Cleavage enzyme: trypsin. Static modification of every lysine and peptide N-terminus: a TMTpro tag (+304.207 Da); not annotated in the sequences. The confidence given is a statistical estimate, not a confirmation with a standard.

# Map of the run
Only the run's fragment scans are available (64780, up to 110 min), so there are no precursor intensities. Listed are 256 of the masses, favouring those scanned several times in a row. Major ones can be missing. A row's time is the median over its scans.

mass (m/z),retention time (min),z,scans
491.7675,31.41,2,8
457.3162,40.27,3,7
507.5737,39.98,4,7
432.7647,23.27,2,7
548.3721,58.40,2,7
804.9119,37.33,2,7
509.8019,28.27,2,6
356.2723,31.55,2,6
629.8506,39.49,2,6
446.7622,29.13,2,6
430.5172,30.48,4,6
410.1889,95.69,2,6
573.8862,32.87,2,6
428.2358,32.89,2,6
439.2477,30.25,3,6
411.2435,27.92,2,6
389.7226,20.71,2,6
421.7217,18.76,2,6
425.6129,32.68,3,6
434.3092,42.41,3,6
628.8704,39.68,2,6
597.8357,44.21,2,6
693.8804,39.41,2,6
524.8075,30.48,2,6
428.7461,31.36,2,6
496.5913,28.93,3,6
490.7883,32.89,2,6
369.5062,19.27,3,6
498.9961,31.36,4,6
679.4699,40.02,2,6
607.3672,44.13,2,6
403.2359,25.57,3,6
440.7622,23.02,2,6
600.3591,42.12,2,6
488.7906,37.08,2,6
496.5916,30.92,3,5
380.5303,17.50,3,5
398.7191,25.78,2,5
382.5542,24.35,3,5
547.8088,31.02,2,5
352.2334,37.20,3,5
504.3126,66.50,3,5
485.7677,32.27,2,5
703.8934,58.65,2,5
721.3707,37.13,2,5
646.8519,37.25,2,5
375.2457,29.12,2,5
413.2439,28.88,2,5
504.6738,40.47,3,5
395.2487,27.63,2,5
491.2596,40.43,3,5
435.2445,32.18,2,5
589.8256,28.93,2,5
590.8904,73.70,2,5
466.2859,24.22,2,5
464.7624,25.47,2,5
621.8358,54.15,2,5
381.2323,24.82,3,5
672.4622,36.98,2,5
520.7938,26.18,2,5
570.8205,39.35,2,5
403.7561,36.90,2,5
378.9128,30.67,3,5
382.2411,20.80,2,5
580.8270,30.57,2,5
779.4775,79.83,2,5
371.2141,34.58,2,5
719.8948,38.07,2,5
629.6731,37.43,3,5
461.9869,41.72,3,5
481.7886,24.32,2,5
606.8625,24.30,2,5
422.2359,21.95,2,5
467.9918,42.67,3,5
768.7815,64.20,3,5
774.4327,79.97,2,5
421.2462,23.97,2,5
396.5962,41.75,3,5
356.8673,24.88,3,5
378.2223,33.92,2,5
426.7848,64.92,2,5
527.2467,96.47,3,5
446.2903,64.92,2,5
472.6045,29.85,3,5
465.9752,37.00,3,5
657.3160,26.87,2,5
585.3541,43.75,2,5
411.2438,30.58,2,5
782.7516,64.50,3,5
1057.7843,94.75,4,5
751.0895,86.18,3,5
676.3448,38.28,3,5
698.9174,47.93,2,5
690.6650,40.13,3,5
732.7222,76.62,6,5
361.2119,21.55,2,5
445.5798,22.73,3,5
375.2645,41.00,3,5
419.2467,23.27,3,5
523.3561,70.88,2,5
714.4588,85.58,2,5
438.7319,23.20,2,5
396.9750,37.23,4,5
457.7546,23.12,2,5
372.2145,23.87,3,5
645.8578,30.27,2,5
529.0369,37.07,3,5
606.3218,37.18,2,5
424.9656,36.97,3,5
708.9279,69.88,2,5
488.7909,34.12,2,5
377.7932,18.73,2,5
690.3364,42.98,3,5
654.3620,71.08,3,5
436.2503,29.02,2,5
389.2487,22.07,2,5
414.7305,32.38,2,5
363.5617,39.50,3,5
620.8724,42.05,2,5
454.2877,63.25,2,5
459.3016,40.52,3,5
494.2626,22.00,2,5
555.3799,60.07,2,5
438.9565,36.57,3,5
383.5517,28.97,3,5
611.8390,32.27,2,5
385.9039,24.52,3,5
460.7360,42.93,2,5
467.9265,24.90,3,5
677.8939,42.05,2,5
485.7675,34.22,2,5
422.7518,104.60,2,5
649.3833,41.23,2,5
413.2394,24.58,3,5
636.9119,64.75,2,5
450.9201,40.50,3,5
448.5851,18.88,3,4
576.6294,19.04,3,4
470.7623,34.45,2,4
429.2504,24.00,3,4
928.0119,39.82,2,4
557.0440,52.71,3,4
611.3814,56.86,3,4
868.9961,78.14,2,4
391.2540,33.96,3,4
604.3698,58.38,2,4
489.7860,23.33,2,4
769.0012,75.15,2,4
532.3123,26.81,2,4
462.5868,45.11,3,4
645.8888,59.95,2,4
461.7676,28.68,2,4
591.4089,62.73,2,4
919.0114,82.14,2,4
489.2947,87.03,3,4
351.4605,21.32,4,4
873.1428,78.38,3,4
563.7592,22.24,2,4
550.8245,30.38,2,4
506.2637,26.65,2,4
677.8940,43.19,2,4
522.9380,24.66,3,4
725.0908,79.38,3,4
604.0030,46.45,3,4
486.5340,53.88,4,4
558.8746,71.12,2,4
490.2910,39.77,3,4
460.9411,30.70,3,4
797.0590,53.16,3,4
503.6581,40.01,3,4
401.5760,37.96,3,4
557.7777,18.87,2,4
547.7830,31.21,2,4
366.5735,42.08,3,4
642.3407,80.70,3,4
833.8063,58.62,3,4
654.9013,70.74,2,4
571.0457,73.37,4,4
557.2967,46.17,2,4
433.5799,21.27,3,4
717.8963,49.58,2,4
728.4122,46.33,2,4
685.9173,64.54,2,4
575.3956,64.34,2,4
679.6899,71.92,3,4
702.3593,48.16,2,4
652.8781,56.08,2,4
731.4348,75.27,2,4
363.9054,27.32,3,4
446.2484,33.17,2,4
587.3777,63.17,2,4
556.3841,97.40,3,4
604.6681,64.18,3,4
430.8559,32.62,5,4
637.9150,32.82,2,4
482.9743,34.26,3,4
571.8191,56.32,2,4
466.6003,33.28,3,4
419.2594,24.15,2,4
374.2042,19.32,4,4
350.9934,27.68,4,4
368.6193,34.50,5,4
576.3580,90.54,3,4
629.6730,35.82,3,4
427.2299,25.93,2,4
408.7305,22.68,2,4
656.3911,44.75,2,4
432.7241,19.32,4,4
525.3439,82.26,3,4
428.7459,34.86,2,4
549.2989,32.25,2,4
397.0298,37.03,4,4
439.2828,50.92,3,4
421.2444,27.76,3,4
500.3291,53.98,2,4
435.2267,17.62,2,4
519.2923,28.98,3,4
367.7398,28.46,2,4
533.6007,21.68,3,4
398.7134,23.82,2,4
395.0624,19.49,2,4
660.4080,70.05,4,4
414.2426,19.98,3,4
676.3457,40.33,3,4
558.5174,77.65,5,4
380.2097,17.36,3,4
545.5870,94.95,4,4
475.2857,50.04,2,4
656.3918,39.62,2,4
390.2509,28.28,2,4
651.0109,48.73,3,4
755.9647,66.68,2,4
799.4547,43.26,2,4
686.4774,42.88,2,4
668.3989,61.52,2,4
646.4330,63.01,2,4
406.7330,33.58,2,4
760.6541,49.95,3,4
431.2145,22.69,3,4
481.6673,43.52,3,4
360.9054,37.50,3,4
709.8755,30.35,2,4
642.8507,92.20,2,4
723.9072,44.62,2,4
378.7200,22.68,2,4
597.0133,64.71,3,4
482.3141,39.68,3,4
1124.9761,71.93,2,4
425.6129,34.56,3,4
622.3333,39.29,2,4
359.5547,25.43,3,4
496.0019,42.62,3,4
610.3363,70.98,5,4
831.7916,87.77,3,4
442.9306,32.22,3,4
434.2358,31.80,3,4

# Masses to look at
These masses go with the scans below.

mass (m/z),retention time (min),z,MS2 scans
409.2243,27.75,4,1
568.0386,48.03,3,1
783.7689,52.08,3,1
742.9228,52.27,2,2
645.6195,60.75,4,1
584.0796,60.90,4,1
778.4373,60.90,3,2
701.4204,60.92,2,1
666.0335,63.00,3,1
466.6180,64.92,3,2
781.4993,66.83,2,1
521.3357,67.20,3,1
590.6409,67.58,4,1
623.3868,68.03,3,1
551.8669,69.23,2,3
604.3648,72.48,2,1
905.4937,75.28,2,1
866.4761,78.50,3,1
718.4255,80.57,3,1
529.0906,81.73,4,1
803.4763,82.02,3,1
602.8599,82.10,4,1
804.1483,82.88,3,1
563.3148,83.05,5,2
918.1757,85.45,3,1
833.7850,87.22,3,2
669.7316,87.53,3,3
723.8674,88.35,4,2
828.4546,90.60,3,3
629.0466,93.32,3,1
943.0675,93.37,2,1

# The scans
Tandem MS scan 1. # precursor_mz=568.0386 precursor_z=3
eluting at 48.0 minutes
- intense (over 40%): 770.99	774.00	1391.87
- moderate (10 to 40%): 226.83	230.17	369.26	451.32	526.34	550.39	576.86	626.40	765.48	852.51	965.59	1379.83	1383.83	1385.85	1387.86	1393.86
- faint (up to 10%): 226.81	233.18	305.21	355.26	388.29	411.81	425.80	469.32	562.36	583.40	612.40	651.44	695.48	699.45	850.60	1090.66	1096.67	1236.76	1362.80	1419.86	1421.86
What each peak is: 305.21 -> tag ion | 369.26 -> b1++ | 425.80 -> b2++ | 451.32 -> y1 | 469.32 -> b3++ | 526.34 -> b4++ | 550.39 -> y2 | 562.36 -> prec-NH3+++ | 576.86 -> b5++ | 626.40 -> b6++ | 651.44 -> y3 | 765.48 -> y4 | 850.60 -> b2 | 852.51 -> y5 | 965.59 -> y6
Candidate sequences:
#1 KLSNTVK (near certain, 99%)

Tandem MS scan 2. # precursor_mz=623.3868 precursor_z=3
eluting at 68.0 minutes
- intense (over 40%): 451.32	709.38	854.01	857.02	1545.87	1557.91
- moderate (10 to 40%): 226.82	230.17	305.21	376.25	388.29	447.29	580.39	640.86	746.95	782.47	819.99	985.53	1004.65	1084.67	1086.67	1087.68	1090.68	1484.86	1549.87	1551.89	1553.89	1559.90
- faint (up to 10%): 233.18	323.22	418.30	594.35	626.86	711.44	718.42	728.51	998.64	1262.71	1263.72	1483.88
What each peak is: 305.21 -> tag ion | 376.25 -> b1 | 447.29 -> b2 | 451.32 -> y1 | 580.39 -> y4++ | 594.35 -> b3 | 709.38 -> b4 | 711.44 -> y6++ | 746.95 -> y7++ | 985.53 -> b6
Candidate sequences:
#1 AAFDYLKK (near certain, 99%)

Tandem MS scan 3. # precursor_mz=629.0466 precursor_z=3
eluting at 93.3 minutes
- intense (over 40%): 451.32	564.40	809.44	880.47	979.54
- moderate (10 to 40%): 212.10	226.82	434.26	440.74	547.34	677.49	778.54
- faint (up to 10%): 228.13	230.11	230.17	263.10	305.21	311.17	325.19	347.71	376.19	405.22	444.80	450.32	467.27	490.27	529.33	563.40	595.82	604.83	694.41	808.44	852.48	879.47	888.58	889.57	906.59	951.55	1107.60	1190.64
What each peak is: 212.10 -> int(QT-H2O) | 228.13 -> int(VQ) | 230.11 -> int(QT) | 263.10 -> int(FD) | 305.21 -> tag ion | 376.19 -> int(LFD) | 434.26 -> b1 | 444.80 -> y5-H2O++ | 451.32 -> y1 | 529.33 -> b2-H2O | 547.34 -> b2 | 564.40 -> y2 | 677.49 -> y3 | 694.41 -> b3 | 778.54 -> y4 | 809.44 -> b4 | 852.48 -> a5 | 880.47 -> b5 | 888.58 -> y5-H2O | 889.57 -> y5-NH3 | 906.59 -> y5 | 951.55 -> a6 | 979.54 -> b6 | 1107.60 -> b7 | 1190.64 -> b8-H2O
Candidate sequences:
#1 ELFDAVQTLLK (near certain, 99%)

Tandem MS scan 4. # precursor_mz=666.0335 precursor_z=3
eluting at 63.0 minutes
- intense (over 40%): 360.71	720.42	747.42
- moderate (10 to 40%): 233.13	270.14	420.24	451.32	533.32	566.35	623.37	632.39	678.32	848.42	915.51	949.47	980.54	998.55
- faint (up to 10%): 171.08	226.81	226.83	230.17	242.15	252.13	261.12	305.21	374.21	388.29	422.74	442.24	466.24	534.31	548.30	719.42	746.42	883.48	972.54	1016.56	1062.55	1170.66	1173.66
What each peak is: 233.13 -> int(PY-CO) | 252.13 -> int(PAT-H2O) | 261.12 -> int(PY) | 270.14 -> int(PAT) | 305.21 -> tag ion | 360.71 -> y4++ | 420.24 -> b1 | 442.24 -> y5++ | 451.32 -> y1 | 533.32 -> b2 | 566.35 -> y2 | 623.37 -> y3 | 632.39 -> b3 | 720.42 -> y4 | 747.42 -> b4 | 883.48 -> y5 | 915.51 -> b6 | 980.54 -> y6 | 998.55 -> b7-H2O | 1016.56 -> b7
Candidate sequences:
#1 DIVDPATPYPGDK (near certain, 99%)

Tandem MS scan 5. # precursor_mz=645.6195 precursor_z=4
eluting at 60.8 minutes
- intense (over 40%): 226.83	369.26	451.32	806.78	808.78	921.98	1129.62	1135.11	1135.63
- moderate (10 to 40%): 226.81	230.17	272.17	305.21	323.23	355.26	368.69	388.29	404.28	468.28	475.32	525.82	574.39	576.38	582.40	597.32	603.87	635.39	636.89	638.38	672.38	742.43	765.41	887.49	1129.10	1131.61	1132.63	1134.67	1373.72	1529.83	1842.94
What each peak is: 272.17 -> y2 | 305.21 -> tag ion | 369.26 -> b1++ | 525.82 -> b4++ | 597.32 -> y8-NH3++ | 603.87 -> b6++ | 742.43 -> b8++ | 765.41 -> y11++ | 921.98 -> y14++ | 1373.72 -> y9 | 1529.83 -> y11 | 1842.94 -> y14
Candidate sequences:
#1 KPTN(deam)GVYNMGFGKPR (likely, 65%)

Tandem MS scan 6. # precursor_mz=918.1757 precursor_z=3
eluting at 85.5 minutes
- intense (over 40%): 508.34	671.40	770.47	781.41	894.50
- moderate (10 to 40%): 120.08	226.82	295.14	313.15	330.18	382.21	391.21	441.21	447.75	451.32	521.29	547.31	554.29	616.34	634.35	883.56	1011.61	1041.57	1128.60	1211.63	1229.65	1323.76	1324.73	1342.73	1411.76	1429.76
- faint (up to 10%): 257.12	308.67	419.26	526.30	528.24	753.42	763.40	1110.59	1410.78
What each peak is: 120.08 -> F immonium | 257.12 -> int(QQ) | 295.14 -> int(PSQ-H2O) | 313.15 -> int(PSQ) | 419.26 -> b1 | 441.21 -> int(PSQQ) | 451.32 -> y1 | 508.34 -> y2 | 547.31 -> b2 | 554.29 -> int(PSQQI) | 616.34 -> b3-H2O | 634.35 -> b3 | 671.40 -> y3 | 753.42 -> a4 | 763.40 -> b4-H2O | 770.47 -> y4 | 781.41 -> b4 | 883.56 -> y5 | 894.50 -> b5 | 1011.61 -> y6 | 1041.57 -> b6 | 1110.59 -> b7-H2O | 1128.60 -> b7 | 1211.63 -> b8-H2O | 1229.65 -> b8 | 1323.76 -> y9 | 1342.73 -> b9 | 1410.78 -> y10 | 1411.76 -> b10-H2O | 1429.76 -> b10
Candidate sequences:
#1 NQSFLFSTLSPSQQIVYGK (near certain, 99%)

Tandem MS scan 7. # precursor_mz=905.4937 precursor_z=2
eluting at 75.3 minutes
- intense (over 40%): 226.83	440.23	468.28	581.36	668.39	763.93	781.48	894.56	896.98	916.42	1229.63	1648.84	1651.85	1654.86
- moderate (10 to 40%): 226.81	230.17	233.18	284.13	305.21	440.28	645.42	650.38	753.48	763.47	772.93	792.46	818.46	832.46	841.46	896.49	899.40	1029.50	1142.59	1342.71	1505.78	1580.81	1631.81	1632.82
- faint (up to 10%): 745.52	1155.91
What each peak is: 284.13 -> y2 | 305.21 -> tag ion | 440.23 -> y3 | 440.28 -> a1 | 468.28 -> b1 | 581.36 -> b2 | 650.38 -> b3-H2O | 668.39 -> b3 | 753.48 -> a4 | 763.47 -> b4-H2O | 763.93 -> b10++ | 781.48 -> b4 | 832.46 -> b11++ | 894.56 -> b5 | 896.49 -> prec-H2O++ | 896.98 -> prec-NH3++ | 899.40 -> y7-NH3 | 916.42 -> y7 | 1029.50 -> y8 | 1142.59 -> y9 | 1229.63 -> y10 | 1342.71 -> y11
Candidate sequences:
#1 YLSLLPYTDRHQ (near certain, 99%)

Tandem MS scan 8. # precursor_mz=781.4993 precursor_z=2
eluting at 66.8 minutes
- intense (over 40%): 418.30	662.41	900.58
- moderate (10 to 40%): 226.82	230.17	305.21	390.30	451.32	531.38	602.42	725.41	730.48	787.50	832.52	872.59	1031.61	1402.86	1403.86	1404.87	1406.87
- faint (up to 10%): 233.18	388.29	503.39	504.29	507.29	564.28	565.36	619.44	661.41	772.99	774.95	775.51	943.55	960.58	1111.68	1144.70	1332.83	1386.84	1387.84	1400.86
What each peak is: 305.21 -> tag ion | 390.30 -> a1 | 418.30 -> b1 | 451.32 -> y1 | 503.39 -> a2 | 531.38 -> b2 | 565.36 -> y2 | 602.42 -> b3 | 662.41 -> y3 | 730.48 -> b4 | 772.99 -> prec-NH3++ | 787.50 -> b5 | 832.52 -> y5 | 872.59 -> a6 | 900.58 -> b6 | 943.55 -> y6-NH3 | 960.58 -> y6 | 1031.61 -> y7 | 1111.68 -> b8 | 1144.70 -> y8
Candidate sequences:
#1 LIAQGLPNK (near certain, 99%)

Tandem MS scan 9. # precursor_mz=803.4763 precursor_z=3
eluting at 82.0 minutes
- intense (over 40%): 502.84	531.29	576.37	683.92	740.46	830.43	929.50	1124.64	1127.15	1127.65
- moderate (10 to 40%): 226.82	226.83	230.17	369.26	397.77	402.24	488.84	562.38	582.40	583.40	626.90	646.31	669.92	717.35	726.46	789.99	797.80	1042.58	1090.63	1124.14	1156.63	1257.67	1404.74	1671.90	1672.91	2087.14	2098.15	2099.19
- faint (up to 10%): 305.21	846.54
What each peak is: 305.21 -> tag ion | 369.26 -> b1++ | 397.77 -> b2++ | 402.24 -> y3 | 502.84 -> b4++ | 531.29 -> y4 | 576.37 -> b5++ | 626.90 -> b6++ | 646.31 -> y5 | 683.92 -> b7++ | 717.35 -> y6 | 740.46 -> b8++ | 789.99 -> b9++ | 797.80 -> prec-NH3+++ | 830.43 -> y7 | 846.54 -> b10++ | 929.50 -> y8 | 1042.58 -> y9 | 1156.63 -> y10 | 1257.67 -> y11 | 1404.74 -> y12 | 1671.90 -> y15 | 1672.91 -> y15 isotope
Candidate sequences:
#1 KGPIFTNIVLADEINR (near certain, 99%)

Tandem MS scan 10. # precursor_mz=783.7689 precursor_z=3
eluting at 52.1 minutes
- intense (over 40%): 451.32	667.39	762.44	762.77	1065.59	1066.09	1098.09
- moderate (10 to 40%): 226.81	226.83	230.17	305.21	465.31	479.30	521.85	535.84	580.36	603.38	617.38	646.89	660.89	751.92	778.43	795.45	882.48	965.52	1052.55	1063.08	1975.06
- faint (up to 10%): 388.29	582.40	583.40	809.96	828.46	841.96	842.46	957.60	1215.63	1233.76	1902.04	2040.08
What each peak is: 305.21 -> tag ion | 451.32 -> y1 | 479.30 -> b3++ | 535.84 -> b4++ | 580.36 -> y2 | 617.38 -> b5++ | 660.89 -> b6++ | 667.39 -> y3 | 762.44 -> prec-CH4SO+++ | 762.77 -> prec-CH4SO+++ isotope | 778.43 -> y4-NH3 | 795.45 -> y4 | 841.96 -> b9++ | 842.46 -> b9++ isotope | 882.48 -> y5 | 957.60 -> b3 | 965.52 -> y6-CH4SO | 1233.76 -> b5
Candidate sequences:
#1 KGYLYSM(ox)SQSEK (near certain, 99%)

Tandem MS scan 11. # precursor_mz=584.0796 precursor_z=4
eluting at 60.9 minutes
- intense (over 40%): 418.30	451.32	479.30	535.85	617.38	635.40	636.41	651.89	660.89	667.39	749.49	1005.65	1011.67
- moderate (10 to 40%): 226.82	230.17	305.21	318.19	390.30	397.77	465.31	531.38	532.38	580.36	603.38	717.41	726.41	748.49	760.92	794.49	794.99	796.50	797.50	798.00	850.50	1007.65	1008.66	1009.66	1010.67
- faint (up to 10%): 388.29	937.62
Compared with scan 10, the neutral mass is about 16.00 Da lighter. Shared peaks include that scan's b3++, b4++, b5++, b6++, y1, y2 and y3.
What each peak is: 305.21 -> tag ion | 397.77 -> b2++ | 451.32 -> y1 | 479.30 -> b3++ | 535.85 -> b4++ | 580.36 -> y2 | 617.38 -> b5++ | 651.89 -> b6-H2O++ | 660.89 -> b6++ | 667.39 -> y3 | 717.41 -> b7-H2O++ | 726.41 -> b7++ | 760.92 -> b8-H2O++
Candidate sequences:
#1 KGYLYSMSQSEK (near certain, 99%)

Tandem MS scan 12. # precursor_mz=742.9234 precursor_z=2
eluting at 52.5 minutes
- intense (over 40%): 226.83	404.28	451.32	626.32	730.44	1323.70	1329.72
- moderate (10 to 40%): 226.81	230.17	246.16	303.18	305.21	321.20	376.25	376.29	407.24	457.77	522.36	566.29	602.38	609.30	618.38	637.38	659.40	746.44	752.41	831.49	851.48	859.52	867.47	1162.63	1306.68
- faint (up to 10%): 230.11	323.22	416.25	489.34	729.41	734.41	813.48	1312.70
What each peak is: 303.18 -> y2 | 305.21 -> tag ion | 376.25 -> b1 | 489.34 -> b2 | 609.30 -> y5-NH3 | 618.38 -> b3 | 626.32 -> y5 | 729.41 -> b4-NH3 | 734.41 -> prec-NH3++ | 746.44 -> b4 | 859.52 -> b5 | 867.47 -> y7
Candidate sequences:
#1 ALEQLPPEQR (near certain, 99%)
Likely co-fragmented peptide: VPTGATTQDAEVDDAK, 3+, precursor 742.73. Ions: 451.32 -> y1 | 522.36 -> y2 | 602.38 -> b3 | 637.38 -> y3 | 659.40 -> b4 | 730.44 -> b5 | 752.41 -> y4 | 831.49 -> b6 | 851.48 -> y5

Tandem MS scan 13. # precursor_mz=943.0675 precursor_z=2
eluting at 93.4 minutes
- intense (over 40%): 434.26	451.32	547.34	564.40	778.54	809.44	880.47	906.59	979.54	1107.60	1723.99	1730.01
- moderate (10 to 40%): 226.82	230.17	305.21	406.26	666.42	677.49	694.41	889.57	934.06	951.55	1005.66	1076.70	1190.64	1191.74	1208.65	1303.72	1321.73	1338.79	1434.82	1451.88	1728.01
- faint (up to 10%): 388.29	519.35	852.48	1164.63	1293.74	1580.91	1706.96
The same neutral mass as scan 3, at another charge and at about the same time. Recurring here: scan 3's b5, b6, b7, y1, y2, y3, y4 and y5.
What each peak is: 305.21 -> tag ion | 406.26 -> a1 | 434.26 -> b1 | 451.32 -> y1 | 519.35 -> a2 | 547.34 -> b2 | 564.40 -> y2 | 666.42 -> a3 | 677.49 -> y3 | 694.41 -> b3 | 778.54 -> y4 | 809.44 -> b4 | 852.48 -> a5 | 880.47 -> b5 | 889.57 -> y5-NH3 | 906.59 -> y5 | 934.06 -> prec-H2O++ | 951.55 -> a6 | 979.54 -> b6 | 1005.66 -> y6 | 1076.70 -> y7 | 1107.60 -> b7 | 1190.64 -> b8-H2O | 1191.74 -> y8 | 1208.65 -> b8 | 1293.74 -> a9 | 1303.72 -> b9-H2O | 1321.73 -> b9 | 1338.79 -> y9 | 1434.82 -> b10 | 1451.88 -> y10
Candidate sequences:
#1 ELFDAVQTLLK (near certain, 99%)

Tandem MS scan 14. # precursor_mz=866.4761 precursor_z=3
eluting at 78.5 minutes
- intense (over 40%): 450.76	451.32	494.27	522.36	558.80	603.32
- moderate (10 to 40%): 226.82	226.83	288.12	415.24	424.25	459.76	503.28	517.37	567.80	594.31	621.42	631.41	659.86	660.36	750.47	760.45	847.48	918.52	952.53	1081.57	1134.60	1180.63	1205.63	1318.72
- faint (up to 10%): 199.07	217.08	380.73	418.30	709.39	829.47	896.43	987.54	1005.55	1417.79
What each peak is: 199.07 -> int(ES-H2O) | 217.08 -> int(ES) | 288.12 -> int(ESA) | 418.30 -> b1 | 424.25 -> y5-H2O++ | 451.32 -> y1 | 517.37 -> b2 | 522.36 -> y2 | 621.42 -> y3 | 631.41 -> b3 | 750.47 -> y4 | 760.45 -> b4 | 829.47 -> b5-H2O | 847.48 -> b5 | 918.52 -> b6 | 952.53 -> y6 | 987.54 -> b7-H2O | 1005.55 -> b7 | 1081.57 -> y7 | 1134.60 -> b8 | 1180.63 -> y8 | 1205.63 -> b9 | 1318.72 -> b10 | 1417.79 -> b11
Candidate sequences:
#1 LVNESASEALVVESDEVAK (near certain, 99%)

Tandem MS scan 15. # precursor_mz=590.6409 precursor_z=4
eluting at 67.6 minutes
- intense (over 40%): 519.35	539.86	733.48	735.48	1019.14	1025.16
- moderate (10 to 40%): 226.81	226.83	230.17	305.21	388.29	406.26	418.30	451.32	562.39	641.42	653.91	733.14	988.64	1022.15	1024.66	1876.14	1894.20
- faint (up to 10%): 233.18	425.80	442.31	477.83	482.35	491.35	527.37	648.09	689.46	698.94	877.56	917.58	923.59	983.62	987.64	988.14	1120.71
What each peak is: 305.21 -> tag ion | 418.30 -> b1 | 425.80 -> b2++ | 442.31 -> y2++ | 451.32 -> y1 | 477.83 -> y3++ | 482.35 -> b3++ | 527.37 -> y4++ | 539.86 -> b4++ | 641.42 -> y6++ | 648.09 -> y9+++ | 653.91 -> b6++ | 698.94 -> y7++
Candidate sequences:
#1 LKLDVEVAKK (near certain, 99%)

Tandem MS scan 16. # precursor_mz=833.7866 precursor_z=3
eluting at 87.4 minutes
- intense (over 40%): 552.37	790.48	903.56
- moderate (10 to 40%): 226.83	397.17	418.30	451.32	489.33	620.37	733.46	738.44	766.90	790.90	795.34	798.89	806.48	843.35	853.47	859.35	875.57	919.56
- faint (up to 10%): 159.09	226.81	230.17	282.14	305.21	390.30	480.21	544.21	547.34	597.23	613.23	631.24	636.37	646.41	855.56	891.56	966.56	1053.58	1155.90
What each peak is: 159.09 -> W immonium | 282.14 -> int(PPS) | 305.21 -> tag ion | 390.30 -> a1 | 397.17 -> int(PPSD) | 418.30 -> b1 | 451.32 -> y1 | 489.33 -> b2 | 544.21 -> int(PPSDM(ox)) | 552.37 -> y2 | 620.37 -> b3 | 631.24 -> int(PPSDM(ox)S) | 733.46 -> b4 | 738.44 -> y3 | 766.90 -> y11-CH4SO++ | 790.48 -> b5 | 798.89 -> y11++ | 853.47 -> y4 | 875.57 -> a6 | 903.56 -> b6 | 966.56 -> y5 | 1053.58 -> y6
Candidate sequences:
#1 IAMLGIPPSDM(ox)SIDWTK (near certain, 99%)

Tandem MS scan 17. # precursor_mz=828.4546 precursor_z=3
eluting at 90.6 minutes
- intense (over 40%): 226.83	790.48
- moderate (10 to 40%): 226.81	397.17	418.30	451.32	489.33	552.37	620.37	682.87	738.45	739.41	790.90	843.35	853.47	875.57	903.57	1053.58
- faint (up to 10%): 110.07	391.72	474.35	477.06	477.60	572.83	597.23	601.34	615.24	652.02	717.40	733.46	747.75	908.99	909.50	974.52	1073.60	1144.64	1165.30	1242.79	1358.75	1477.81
Against scan 16, this peptide measures about 16.00 Da lighter. Shared peaks include scan 16's b4, b5, b6, y1, y2, y3, y4 and y6. Moved by the same mass, divided by the ion's charge: that scan's y11++ to 790.90.
What each peak is: 397.17 -> int(PPSD) | 418.30 -> b1 | 451.32 -> y1 | 489.33 -> b2 | 552.37 -> y2 | 615.24 -> int(PPSDMS) | 620.37 -> b3 | 733.46 -> b4 | 738.45 -> y3 | 790.48 -> b5 | 790.90 -> y11++ | 853.47 -> y4 | 875.57 -> a6 | 903.57 -> b6 | 1053.58 -> y6
Candidate sequences:
#1 IAMLGIPPSDMSIDWTK (near certain, 99%)

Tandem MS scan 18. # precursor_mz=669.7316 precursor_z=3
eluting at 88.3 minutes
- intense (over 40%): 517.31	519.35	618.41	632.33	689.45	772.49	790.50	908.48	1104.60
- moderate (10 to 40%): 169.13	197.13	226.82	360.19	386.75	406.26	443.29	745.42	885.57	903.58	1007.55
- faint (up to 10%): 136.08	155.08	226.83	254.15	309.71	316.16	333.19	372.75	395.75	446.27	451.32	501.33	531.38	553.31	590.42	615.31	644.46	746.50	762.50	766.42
What each peak is: 136.08 -> Y immonium | 169.13 -> int(PV-CO) | 197.13 -> int(PV) | 316.16 -> y3-NH3 | 333.19 -> y3 | 360.19 -> int(PVY) | 406.26 -> b1 | 446.27 -> y4 | 501.33 -> b2-H2O | 517.31 -> y5 | 519.35 -> b2 | 590.42 -> a3 | 615.31 -> y6-NH3 | 618.41 -> b3 | 632.33 -> y6 | 689.45 -> b4 | 745.42 -> y7 | 762.50 -> a5 | 772.49 -> b5-H2O | 790.50 -> b5 | 885.57 -> b6-H2O | 903.58 -> b6 | 908.48 -> y8 | 1007.55 -> y9 | 1104.60 -> y10
Candidate sequences:
#1 TLVATLPVYLN(deam)ALTGR (near certain, 99%)

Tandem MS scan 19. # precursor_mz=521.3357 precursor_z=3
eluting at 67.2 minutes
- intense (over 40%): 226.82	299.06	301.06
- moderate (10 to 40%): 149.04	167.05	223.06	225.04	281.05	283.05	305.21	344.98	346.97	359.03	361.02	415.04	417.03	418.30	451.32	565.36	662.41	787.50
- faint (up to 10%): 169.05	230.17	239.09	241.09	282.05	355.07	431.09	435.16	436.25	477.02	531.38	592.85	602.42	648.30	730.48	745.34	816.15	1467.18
Same neutral mass as scan 8, in a different charge state and at about the same time. Recurring here: that scan's b1, b2, b3, b4, b5, y1, y2 and y3.
What each peak is: 305.21 -> tag ion | 418.30 -> b1 | 451.32 -> y1 | 531.38 -> b2 | 565.36 -> y2 | 602.42 -> b3 | 662.41 -> y3 | 730.48 -> b4 | 787.50 -> b5
Candidate sequences:
#1 LIAQGLPNK (very likely, 90%)

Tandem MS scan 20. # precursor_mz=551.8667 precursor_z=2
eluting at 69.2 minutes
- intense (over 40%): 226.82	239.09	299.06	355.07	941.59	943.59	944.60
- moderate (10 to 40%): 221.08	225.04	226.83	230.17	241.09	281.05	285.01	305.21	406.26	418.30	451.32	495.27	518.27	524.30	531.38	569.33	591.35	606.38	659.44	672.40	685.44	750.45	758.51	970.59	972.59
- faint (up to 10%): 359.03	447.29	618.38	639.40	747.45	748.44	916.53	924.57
What each peak is: no assignments
Candidate sequences: no confident match

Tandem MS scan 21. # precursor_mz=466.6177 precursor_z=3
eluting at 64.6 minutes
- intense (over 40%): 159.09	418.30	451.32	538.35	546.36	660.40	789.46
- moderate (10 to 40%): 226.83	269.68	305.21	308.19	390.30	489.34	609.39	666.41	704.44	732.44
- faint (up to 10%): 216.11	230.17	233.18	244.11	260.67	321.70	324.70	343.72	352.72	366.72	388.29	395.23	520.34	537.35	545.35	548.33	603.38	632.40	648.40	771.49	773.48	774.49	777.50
What each peak is: 159.09 -> W immonium | 216.11 -> int(GW-CO) | 244.11 -> int(GW) | 260.67 -> y2-H2O++ | 269.68 -> y2++ | 305.21 -> tag ion | 324.70 -> y4-H2O++ | 390.30 -> a1 | 418.30 -> b1 | 451.32 -> y1 | 489.34 -> b2 | 520.34 -> y2-H2O | 538.35 -> y2 | 546.36 -> b3 | 609.39 -> y3 | 648.40 -> y4-H2O | 666.41 -> y4 | 704.44 -> a4 | 732.44 -> b4 | 789.46 -> b5
Candidate sequences:
#1 LAGWGASK (near certain, 99%)

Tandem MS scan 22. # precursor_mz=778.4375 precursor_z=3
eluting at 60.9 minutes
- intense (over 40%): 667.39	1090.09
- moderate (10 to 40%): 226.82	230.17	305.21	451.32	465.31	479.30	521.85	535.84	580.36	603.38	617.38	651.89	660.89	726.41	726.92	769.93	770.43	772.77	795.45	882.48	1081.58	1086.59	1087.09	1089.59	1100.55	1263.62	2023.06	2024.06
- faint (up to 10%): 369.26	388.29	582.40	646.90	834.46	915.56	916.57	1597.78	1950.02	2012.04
Same neutral mass as scan 11, in a different charge state and at about the same time. The peaks in common include scan 11's b3++, b4++, b5++, b6++, b7++, y1, y2 and y3.
What each peak is: 305.21 -> tag ion | 369.26 -> b1++ | 451.32 -> y1 | 479.30 -> b3++ | 535.84 -> b4++ | 580.36 -> y2 | 617.38 -> b5++ | 651.89 -> b6-H2O++ | 660.89 -> b6++ | 667.39 -> y3 | 726.41 -> b7++ | 726.92 -> b7++ isotope | 769.93 -> b8++ | 770.43 -> b8++ isotope | 772.77 -> prec-NH3+++ | 795.45 -> y4 | 882.48 -> y5 | 1100.55 -> y7 | 1263.62 -> y8
Candidate sequences:
#1 KGYLYSMSQSEK (near certain, 99%)

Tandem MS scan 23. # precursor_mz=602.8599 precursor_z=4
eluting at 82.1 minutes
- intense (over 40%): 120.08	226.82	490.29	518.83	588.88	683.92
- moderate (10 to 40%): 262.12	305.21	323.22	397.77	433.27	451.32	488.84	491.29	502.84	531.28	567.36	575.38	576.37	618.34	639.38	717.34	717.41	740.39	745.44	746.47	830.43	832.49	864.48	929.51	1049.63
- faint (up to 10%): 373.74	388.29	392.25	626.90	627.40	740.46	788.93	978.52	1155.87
The same neutral mass as scan 9, at another charge and at about the same time. The peaks in common include that scan's b4++, b5++, b6++, b7++, b8++, y4, y7 and y8.
What each peak is: 120.08 -> F immonium | 305.21 -> tag ion | 397.77 -> b2++ | 502.84 -> b4++ | 531.28 -> y4 | 567.36 -> b5-H2O++ | 576.37 -> b5++ | 626.90 -> b6++ | 627.40 -> b6++ isotope | 683.92 -> b7++ | 740.46 -> b8++ | 830.43 -> y7 | 929.51 -> y8
Candidate sequences:
#1 KGPIFTNIVLADEINR (near certain, 99%)

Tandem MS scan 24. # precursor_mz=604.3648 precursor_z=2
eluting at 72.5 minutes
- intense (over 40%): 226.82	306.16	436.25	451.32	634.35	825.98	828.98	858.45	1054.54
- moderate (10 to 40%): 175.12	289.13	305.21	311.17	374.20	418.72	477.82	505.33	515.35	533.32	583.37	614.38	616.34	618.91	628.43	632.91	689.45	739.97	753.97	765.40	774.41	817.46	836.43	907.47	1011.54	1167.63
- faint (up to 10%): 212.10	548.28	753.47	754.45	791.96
What each peak is: no assignments
Candidate sequences: no reliable match

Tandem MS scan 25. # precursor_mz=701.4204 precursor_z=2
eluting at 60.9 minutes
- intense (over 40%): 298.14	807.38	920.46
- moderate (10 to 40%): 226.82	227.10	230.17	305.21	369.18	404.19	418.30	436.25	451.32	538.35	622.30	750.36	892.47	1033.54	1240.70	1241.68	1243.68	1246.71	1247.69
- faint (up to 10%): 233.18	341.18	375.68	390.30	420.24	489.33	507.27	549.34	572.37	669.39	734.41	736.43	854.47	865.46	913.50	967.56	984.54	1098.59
What each peak is: 305.21 -> tag ion | 390.30 -> a1 | 418.30 -> b1 | 451.32 -> y1 | 489.33 -> b2 | 538.35 -> y2 | 736.43 -> b4 | 913.50 -> y6 | 984.54 -> y7
Candidate sequences:
#1 LAGW(kyn)GASK (toss-up, 40%)

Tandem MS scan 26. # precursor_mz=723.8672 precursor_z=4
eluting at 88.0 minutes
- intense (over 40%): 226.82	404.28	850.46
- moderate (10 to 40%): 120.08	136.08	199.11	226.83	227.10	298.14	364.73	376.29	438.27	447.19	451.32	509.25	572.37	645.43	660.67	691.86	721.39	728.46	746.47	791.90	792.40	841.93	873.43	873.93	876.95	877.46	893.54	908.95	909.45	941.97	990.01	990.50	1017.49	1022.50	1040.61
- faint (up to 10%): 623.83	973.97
What each peak is: 136.08 -> Y immonium | 298.14 -> int(PEA) | 376.29 -> a1 | 404.28 -> b1 | 447.19 -> int(PAYD) | 572.37 -> b3 | 792.40 -> b12++ | 850.46 -> b5 | 873.43 -> y15++ | 873.93 -> y15++ isotope | 876.95 -> y16-CH4SO++ | 877.46 -> y16-CH4SO++ isotope | 908.95 -> y16++ | 909.45 -> y16++ isotope
Candidate sequences:
#1 VPAYDPEAVAEHAIGMMM(ox)TLNRR (long shot, 30%)
#2 VPAYDPEAVAEHAIGMM(ox)MTLNRR (long shot, 30%)
#3 VPAYDPEAVAEHAIGM(ox)MMTLNRR (long shot, 30%)

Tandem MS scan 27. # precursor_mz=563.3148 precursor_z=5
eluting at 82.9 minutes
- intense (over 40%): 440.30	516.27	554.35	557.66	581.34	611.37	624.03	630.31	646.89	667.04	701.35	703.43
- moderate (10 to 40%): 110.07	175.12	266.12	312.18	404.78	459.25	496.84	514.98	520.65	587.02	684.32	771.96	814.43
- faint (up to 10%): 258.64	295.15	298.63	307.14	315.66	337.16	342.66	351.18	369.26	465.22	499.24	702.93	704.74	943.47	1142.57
What each peak is: 110.07 -> H immonium | 175.12 -> y1 | 258.64 -> y4++ | 266.12 -> int(HQ) | 295.15 -> y2-NH3 | 307.14 -> y5-NH3++ | 312.18 -> y2 | 315.66 -> y5++ | 337.16 -> int(HQA) | 342.66 -> y6-NH3++ | 351.18 -> y6++ | 369.26 -> b1++ | 404.78 -> b2++ | 440.30 -> b3++ | 459.25 -> y3 | 465.22 -> int(HQAQ) | 496.84 -> b4++ | 499.24 -> y4-NH3 | 514.98 -> b9+++ | 516.27 -> y4 | 554.35 -> b5++ | 557.66 -> b10+++ | 581.34 -> b11+++ | 611.37 -> b6++ | 624.03 -> b12+++ | 630.31 -> y5 | 646.89 -> b7++ | 667.04 -> b13+++ | 684.32 -> y6-NH3 | 701.35 -> y6 | 703.43 -> b8++ | 704.74 -> b14+++ | 771.96 -> b9++ | 814.43 -> y7 | 943.47 -> y8 | 1142.57 -> y10
Candidate sequences:
#1 KAAIDNAIHQAQELANGFHR (near certain, 99%)

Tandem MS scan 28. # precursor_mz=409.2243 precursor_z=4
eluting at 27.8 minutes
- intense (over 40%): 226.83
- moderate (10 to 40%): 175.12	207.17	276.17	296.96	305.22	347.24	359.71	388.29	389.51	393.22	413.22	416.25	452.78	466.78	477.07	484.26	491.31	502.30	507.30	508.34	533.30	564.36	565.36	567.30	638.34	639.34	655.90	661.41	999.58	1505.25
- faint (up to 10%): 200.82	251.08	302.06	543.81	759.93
What each peak is: 175.12 -> y1 | 276.17 -> y2 | 305.22 -> tag ion | 359.71 -> b4++ | 393.22 -> prec-CH4SO++++ | 413.22 -> y3 | 416.25 -> b5++ | 466.78 -> b6++ | 484.26 -> y4 | 502.30 -> b7++ | 567.30 -> b8-NH3++ | 638.34 -> y6-CH4SO
Candidate sequences:
#1 RAGEITAM(ox)AHTR (near certain, 99%)

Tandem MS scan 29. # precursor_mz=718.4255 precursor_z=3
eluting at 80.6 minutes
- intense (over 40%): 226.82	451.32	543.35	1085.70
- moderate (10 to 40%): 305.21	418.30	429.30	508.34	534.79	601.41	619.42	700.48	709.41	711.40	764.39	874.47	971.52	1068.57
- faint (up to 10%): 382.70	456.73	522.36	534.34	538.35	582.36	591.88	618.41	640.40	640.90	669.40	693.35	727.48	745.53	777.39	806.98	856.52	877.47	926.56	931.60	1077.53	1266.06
What each peak is: 305.21 -> tag ion | 429.30 -> b5++ | 451.32 -> y1 | 534.34 -> b7-H2O++ | 534.79 -> y6++ | 543.35 -> b7++ | 582.36 -> y2 | 591.88 -> b8++ | 640.40 -> b9++ | 640.90 -> b9++ isotope | 711.40 -> y3 | 727.48 -> b4-NH3 | 874.47 -> y4 | 971.52 -> y5 | 1068.57 -> y6 | 1085.70 -> b7
Candidate sequences:
#1 RGLILIDPPYEMK (near certain, 99%)

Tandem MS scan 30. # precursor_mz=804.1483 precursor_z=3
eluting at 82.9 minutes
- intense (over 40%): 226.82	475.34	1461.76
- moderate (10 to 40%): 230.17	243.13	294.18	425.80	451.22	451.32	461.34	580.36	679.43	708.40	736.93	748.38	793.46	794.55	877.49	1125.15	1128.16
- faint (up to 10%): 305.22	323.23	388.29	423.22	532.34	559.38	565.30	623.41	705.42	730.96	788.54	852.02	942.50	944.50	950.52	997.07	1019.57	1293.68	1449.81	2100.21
What each peak is: 305.22 -> tag ion | 425.80 -> b2++ | 475.34 -> b3++ | 559.38 -> b5++ | 623.41 -> b7++ | 708.40 -> y6 | 730.96 -> b9++ | 852.02 -> b11++ | 950.52 -> y8 | 997.07 -> y16++ | 1293.68 -> y12 | 1461.76 -> y14
Candidate sequences:
#1 IKVPAGASQLEYVLSAR (very likely, 90%)

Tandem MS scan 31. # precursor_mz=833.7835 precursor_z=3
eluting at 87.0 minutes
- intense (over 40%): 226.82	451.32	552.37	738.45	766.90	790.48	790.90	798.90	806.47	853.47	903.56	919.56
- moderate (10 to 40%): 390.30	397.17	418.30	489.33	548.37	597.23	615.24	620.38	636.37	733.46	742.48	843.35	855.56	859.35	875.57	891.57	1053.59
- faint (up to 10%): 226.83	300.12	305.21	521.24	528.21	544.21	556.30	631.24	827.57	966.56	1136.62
The same precursor as scan 16 and at about the same time. The peaks in common include scan 16's b6, y1, y2, y3, y4, y5, y6 and y11++.
What each peak is: 300.12 -> int(PSD) | 305.21 -> tag ion | 390.30 -> a1 | 397.17 -> int(PPSD) | 418.30 -> b1 | 451.32 -> y1 | 489.33 -> b2 | 544.21 -> int(PPSDM(ox)) | 552.37 -> y2 | 620.38 -> b3 | 631.24 -> int(PPSDM(ox)S) | 733.46 -> b4 | 738.45 -> y3 | 766.90 -> y11-CH4SO++ | 790.48 -> b5 | 798.90 -> y11++ | 853.47 -> y4 | 875.57 -> a6 | 903.56 -> b6 | 966.56 -> y5 | 1053.59 -> y6 | 1136.62 -> y7-CH4SO
Candidate sequences:
#1 IAMLGIPPSDM(ox)SIDWTK (very likely, 95%)

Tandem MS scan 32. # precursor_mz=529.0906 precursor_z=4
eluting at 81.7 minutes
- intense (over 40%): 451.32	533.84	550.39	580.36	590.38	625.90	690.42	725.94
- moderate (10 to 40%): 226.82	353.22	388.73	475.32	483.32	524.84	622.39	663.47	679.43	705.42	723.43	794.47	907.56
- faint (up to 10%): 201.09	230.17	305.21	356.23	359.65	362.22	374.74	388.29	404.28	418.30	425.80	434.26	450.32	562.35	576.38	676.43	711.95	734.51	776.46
What each peak is: 201.09 -> int(AE) | 305.21 -> tag ion | 418.30 -> b1 | 425.80 -> b2++ | 451.32 -> y1 | 483.32 -> b3++ | 524.84 -> prec-NH3++++ | 533.84 -> b4++ | 550.39 -> y2 | 590.38 -> b5++ | 625.90 -> b6++ | 663.47 -> y3 | 690.42 -> b7++ | 725.94 -> b8++ | 734.51 -> y4
Candidate sequences:
#1 LKDTLAEALVK (near certain, 99%)

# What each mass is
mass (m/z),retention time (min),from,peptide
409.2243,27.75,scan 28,RAGEITAM(ox)AHTR
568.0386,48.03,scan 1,KLSNTVK
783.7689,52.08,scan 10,KGYLYSM(ox)SQSEK
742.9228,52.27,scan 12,ALEQLPPEQR
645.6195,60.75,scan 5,KPTN(deam)GVYNMGFGKPR (uncertain)
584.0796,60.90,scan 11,KGYLYSMSQSEK
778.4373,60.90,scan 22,KGYLYSMSQSEK
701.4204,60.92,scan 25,LAGW(kyn)GASK (only a guess)
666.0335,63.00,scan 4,DIVDPATPYPGDK
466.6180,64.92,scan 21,LAGWGASK
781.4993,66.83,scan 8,LIAQGLPNK
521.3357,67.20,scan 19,LIAQGLPNK
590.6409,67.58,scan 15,LKLDVEVAKK
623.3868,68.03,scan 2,AAFDYLKK
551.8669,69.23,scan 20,unlabelled
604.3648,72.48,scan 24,unlabelled
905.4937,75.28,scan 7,YLSLLPYTDRHQ
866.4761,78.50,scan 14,LVNESASEALVVESDEVAK
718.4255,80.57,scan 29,RGLILIDPPYEMK
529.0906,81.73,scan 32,LKDTLAEALVK
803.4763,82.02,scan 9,KGPIFTNIVLADEINR
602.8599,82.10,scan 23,KGPIFTNIVLADEINR
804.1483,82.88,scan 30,IKVPAGASQLEYVLSAR
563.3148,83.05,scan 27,KAAIDNAIHQAQELANGFHR
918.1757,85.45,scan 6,NQSFLFSTLSPSQQIVYGK
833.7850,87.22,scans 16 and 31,IAMLGIPPSDM(ox)SIDWTK
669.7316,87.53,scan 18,TLVATLPVYLN(deam)ALTGR
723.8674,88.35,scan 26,VPAYDPEAVAEHAIGMMM(ox)TLNRR (site uncertain)
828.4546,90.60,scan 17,IAMLGIPPSDMSIDWTK
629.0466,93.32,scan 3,ELFDAVQTLLK
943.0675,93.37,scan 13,ELFDAVQTLLK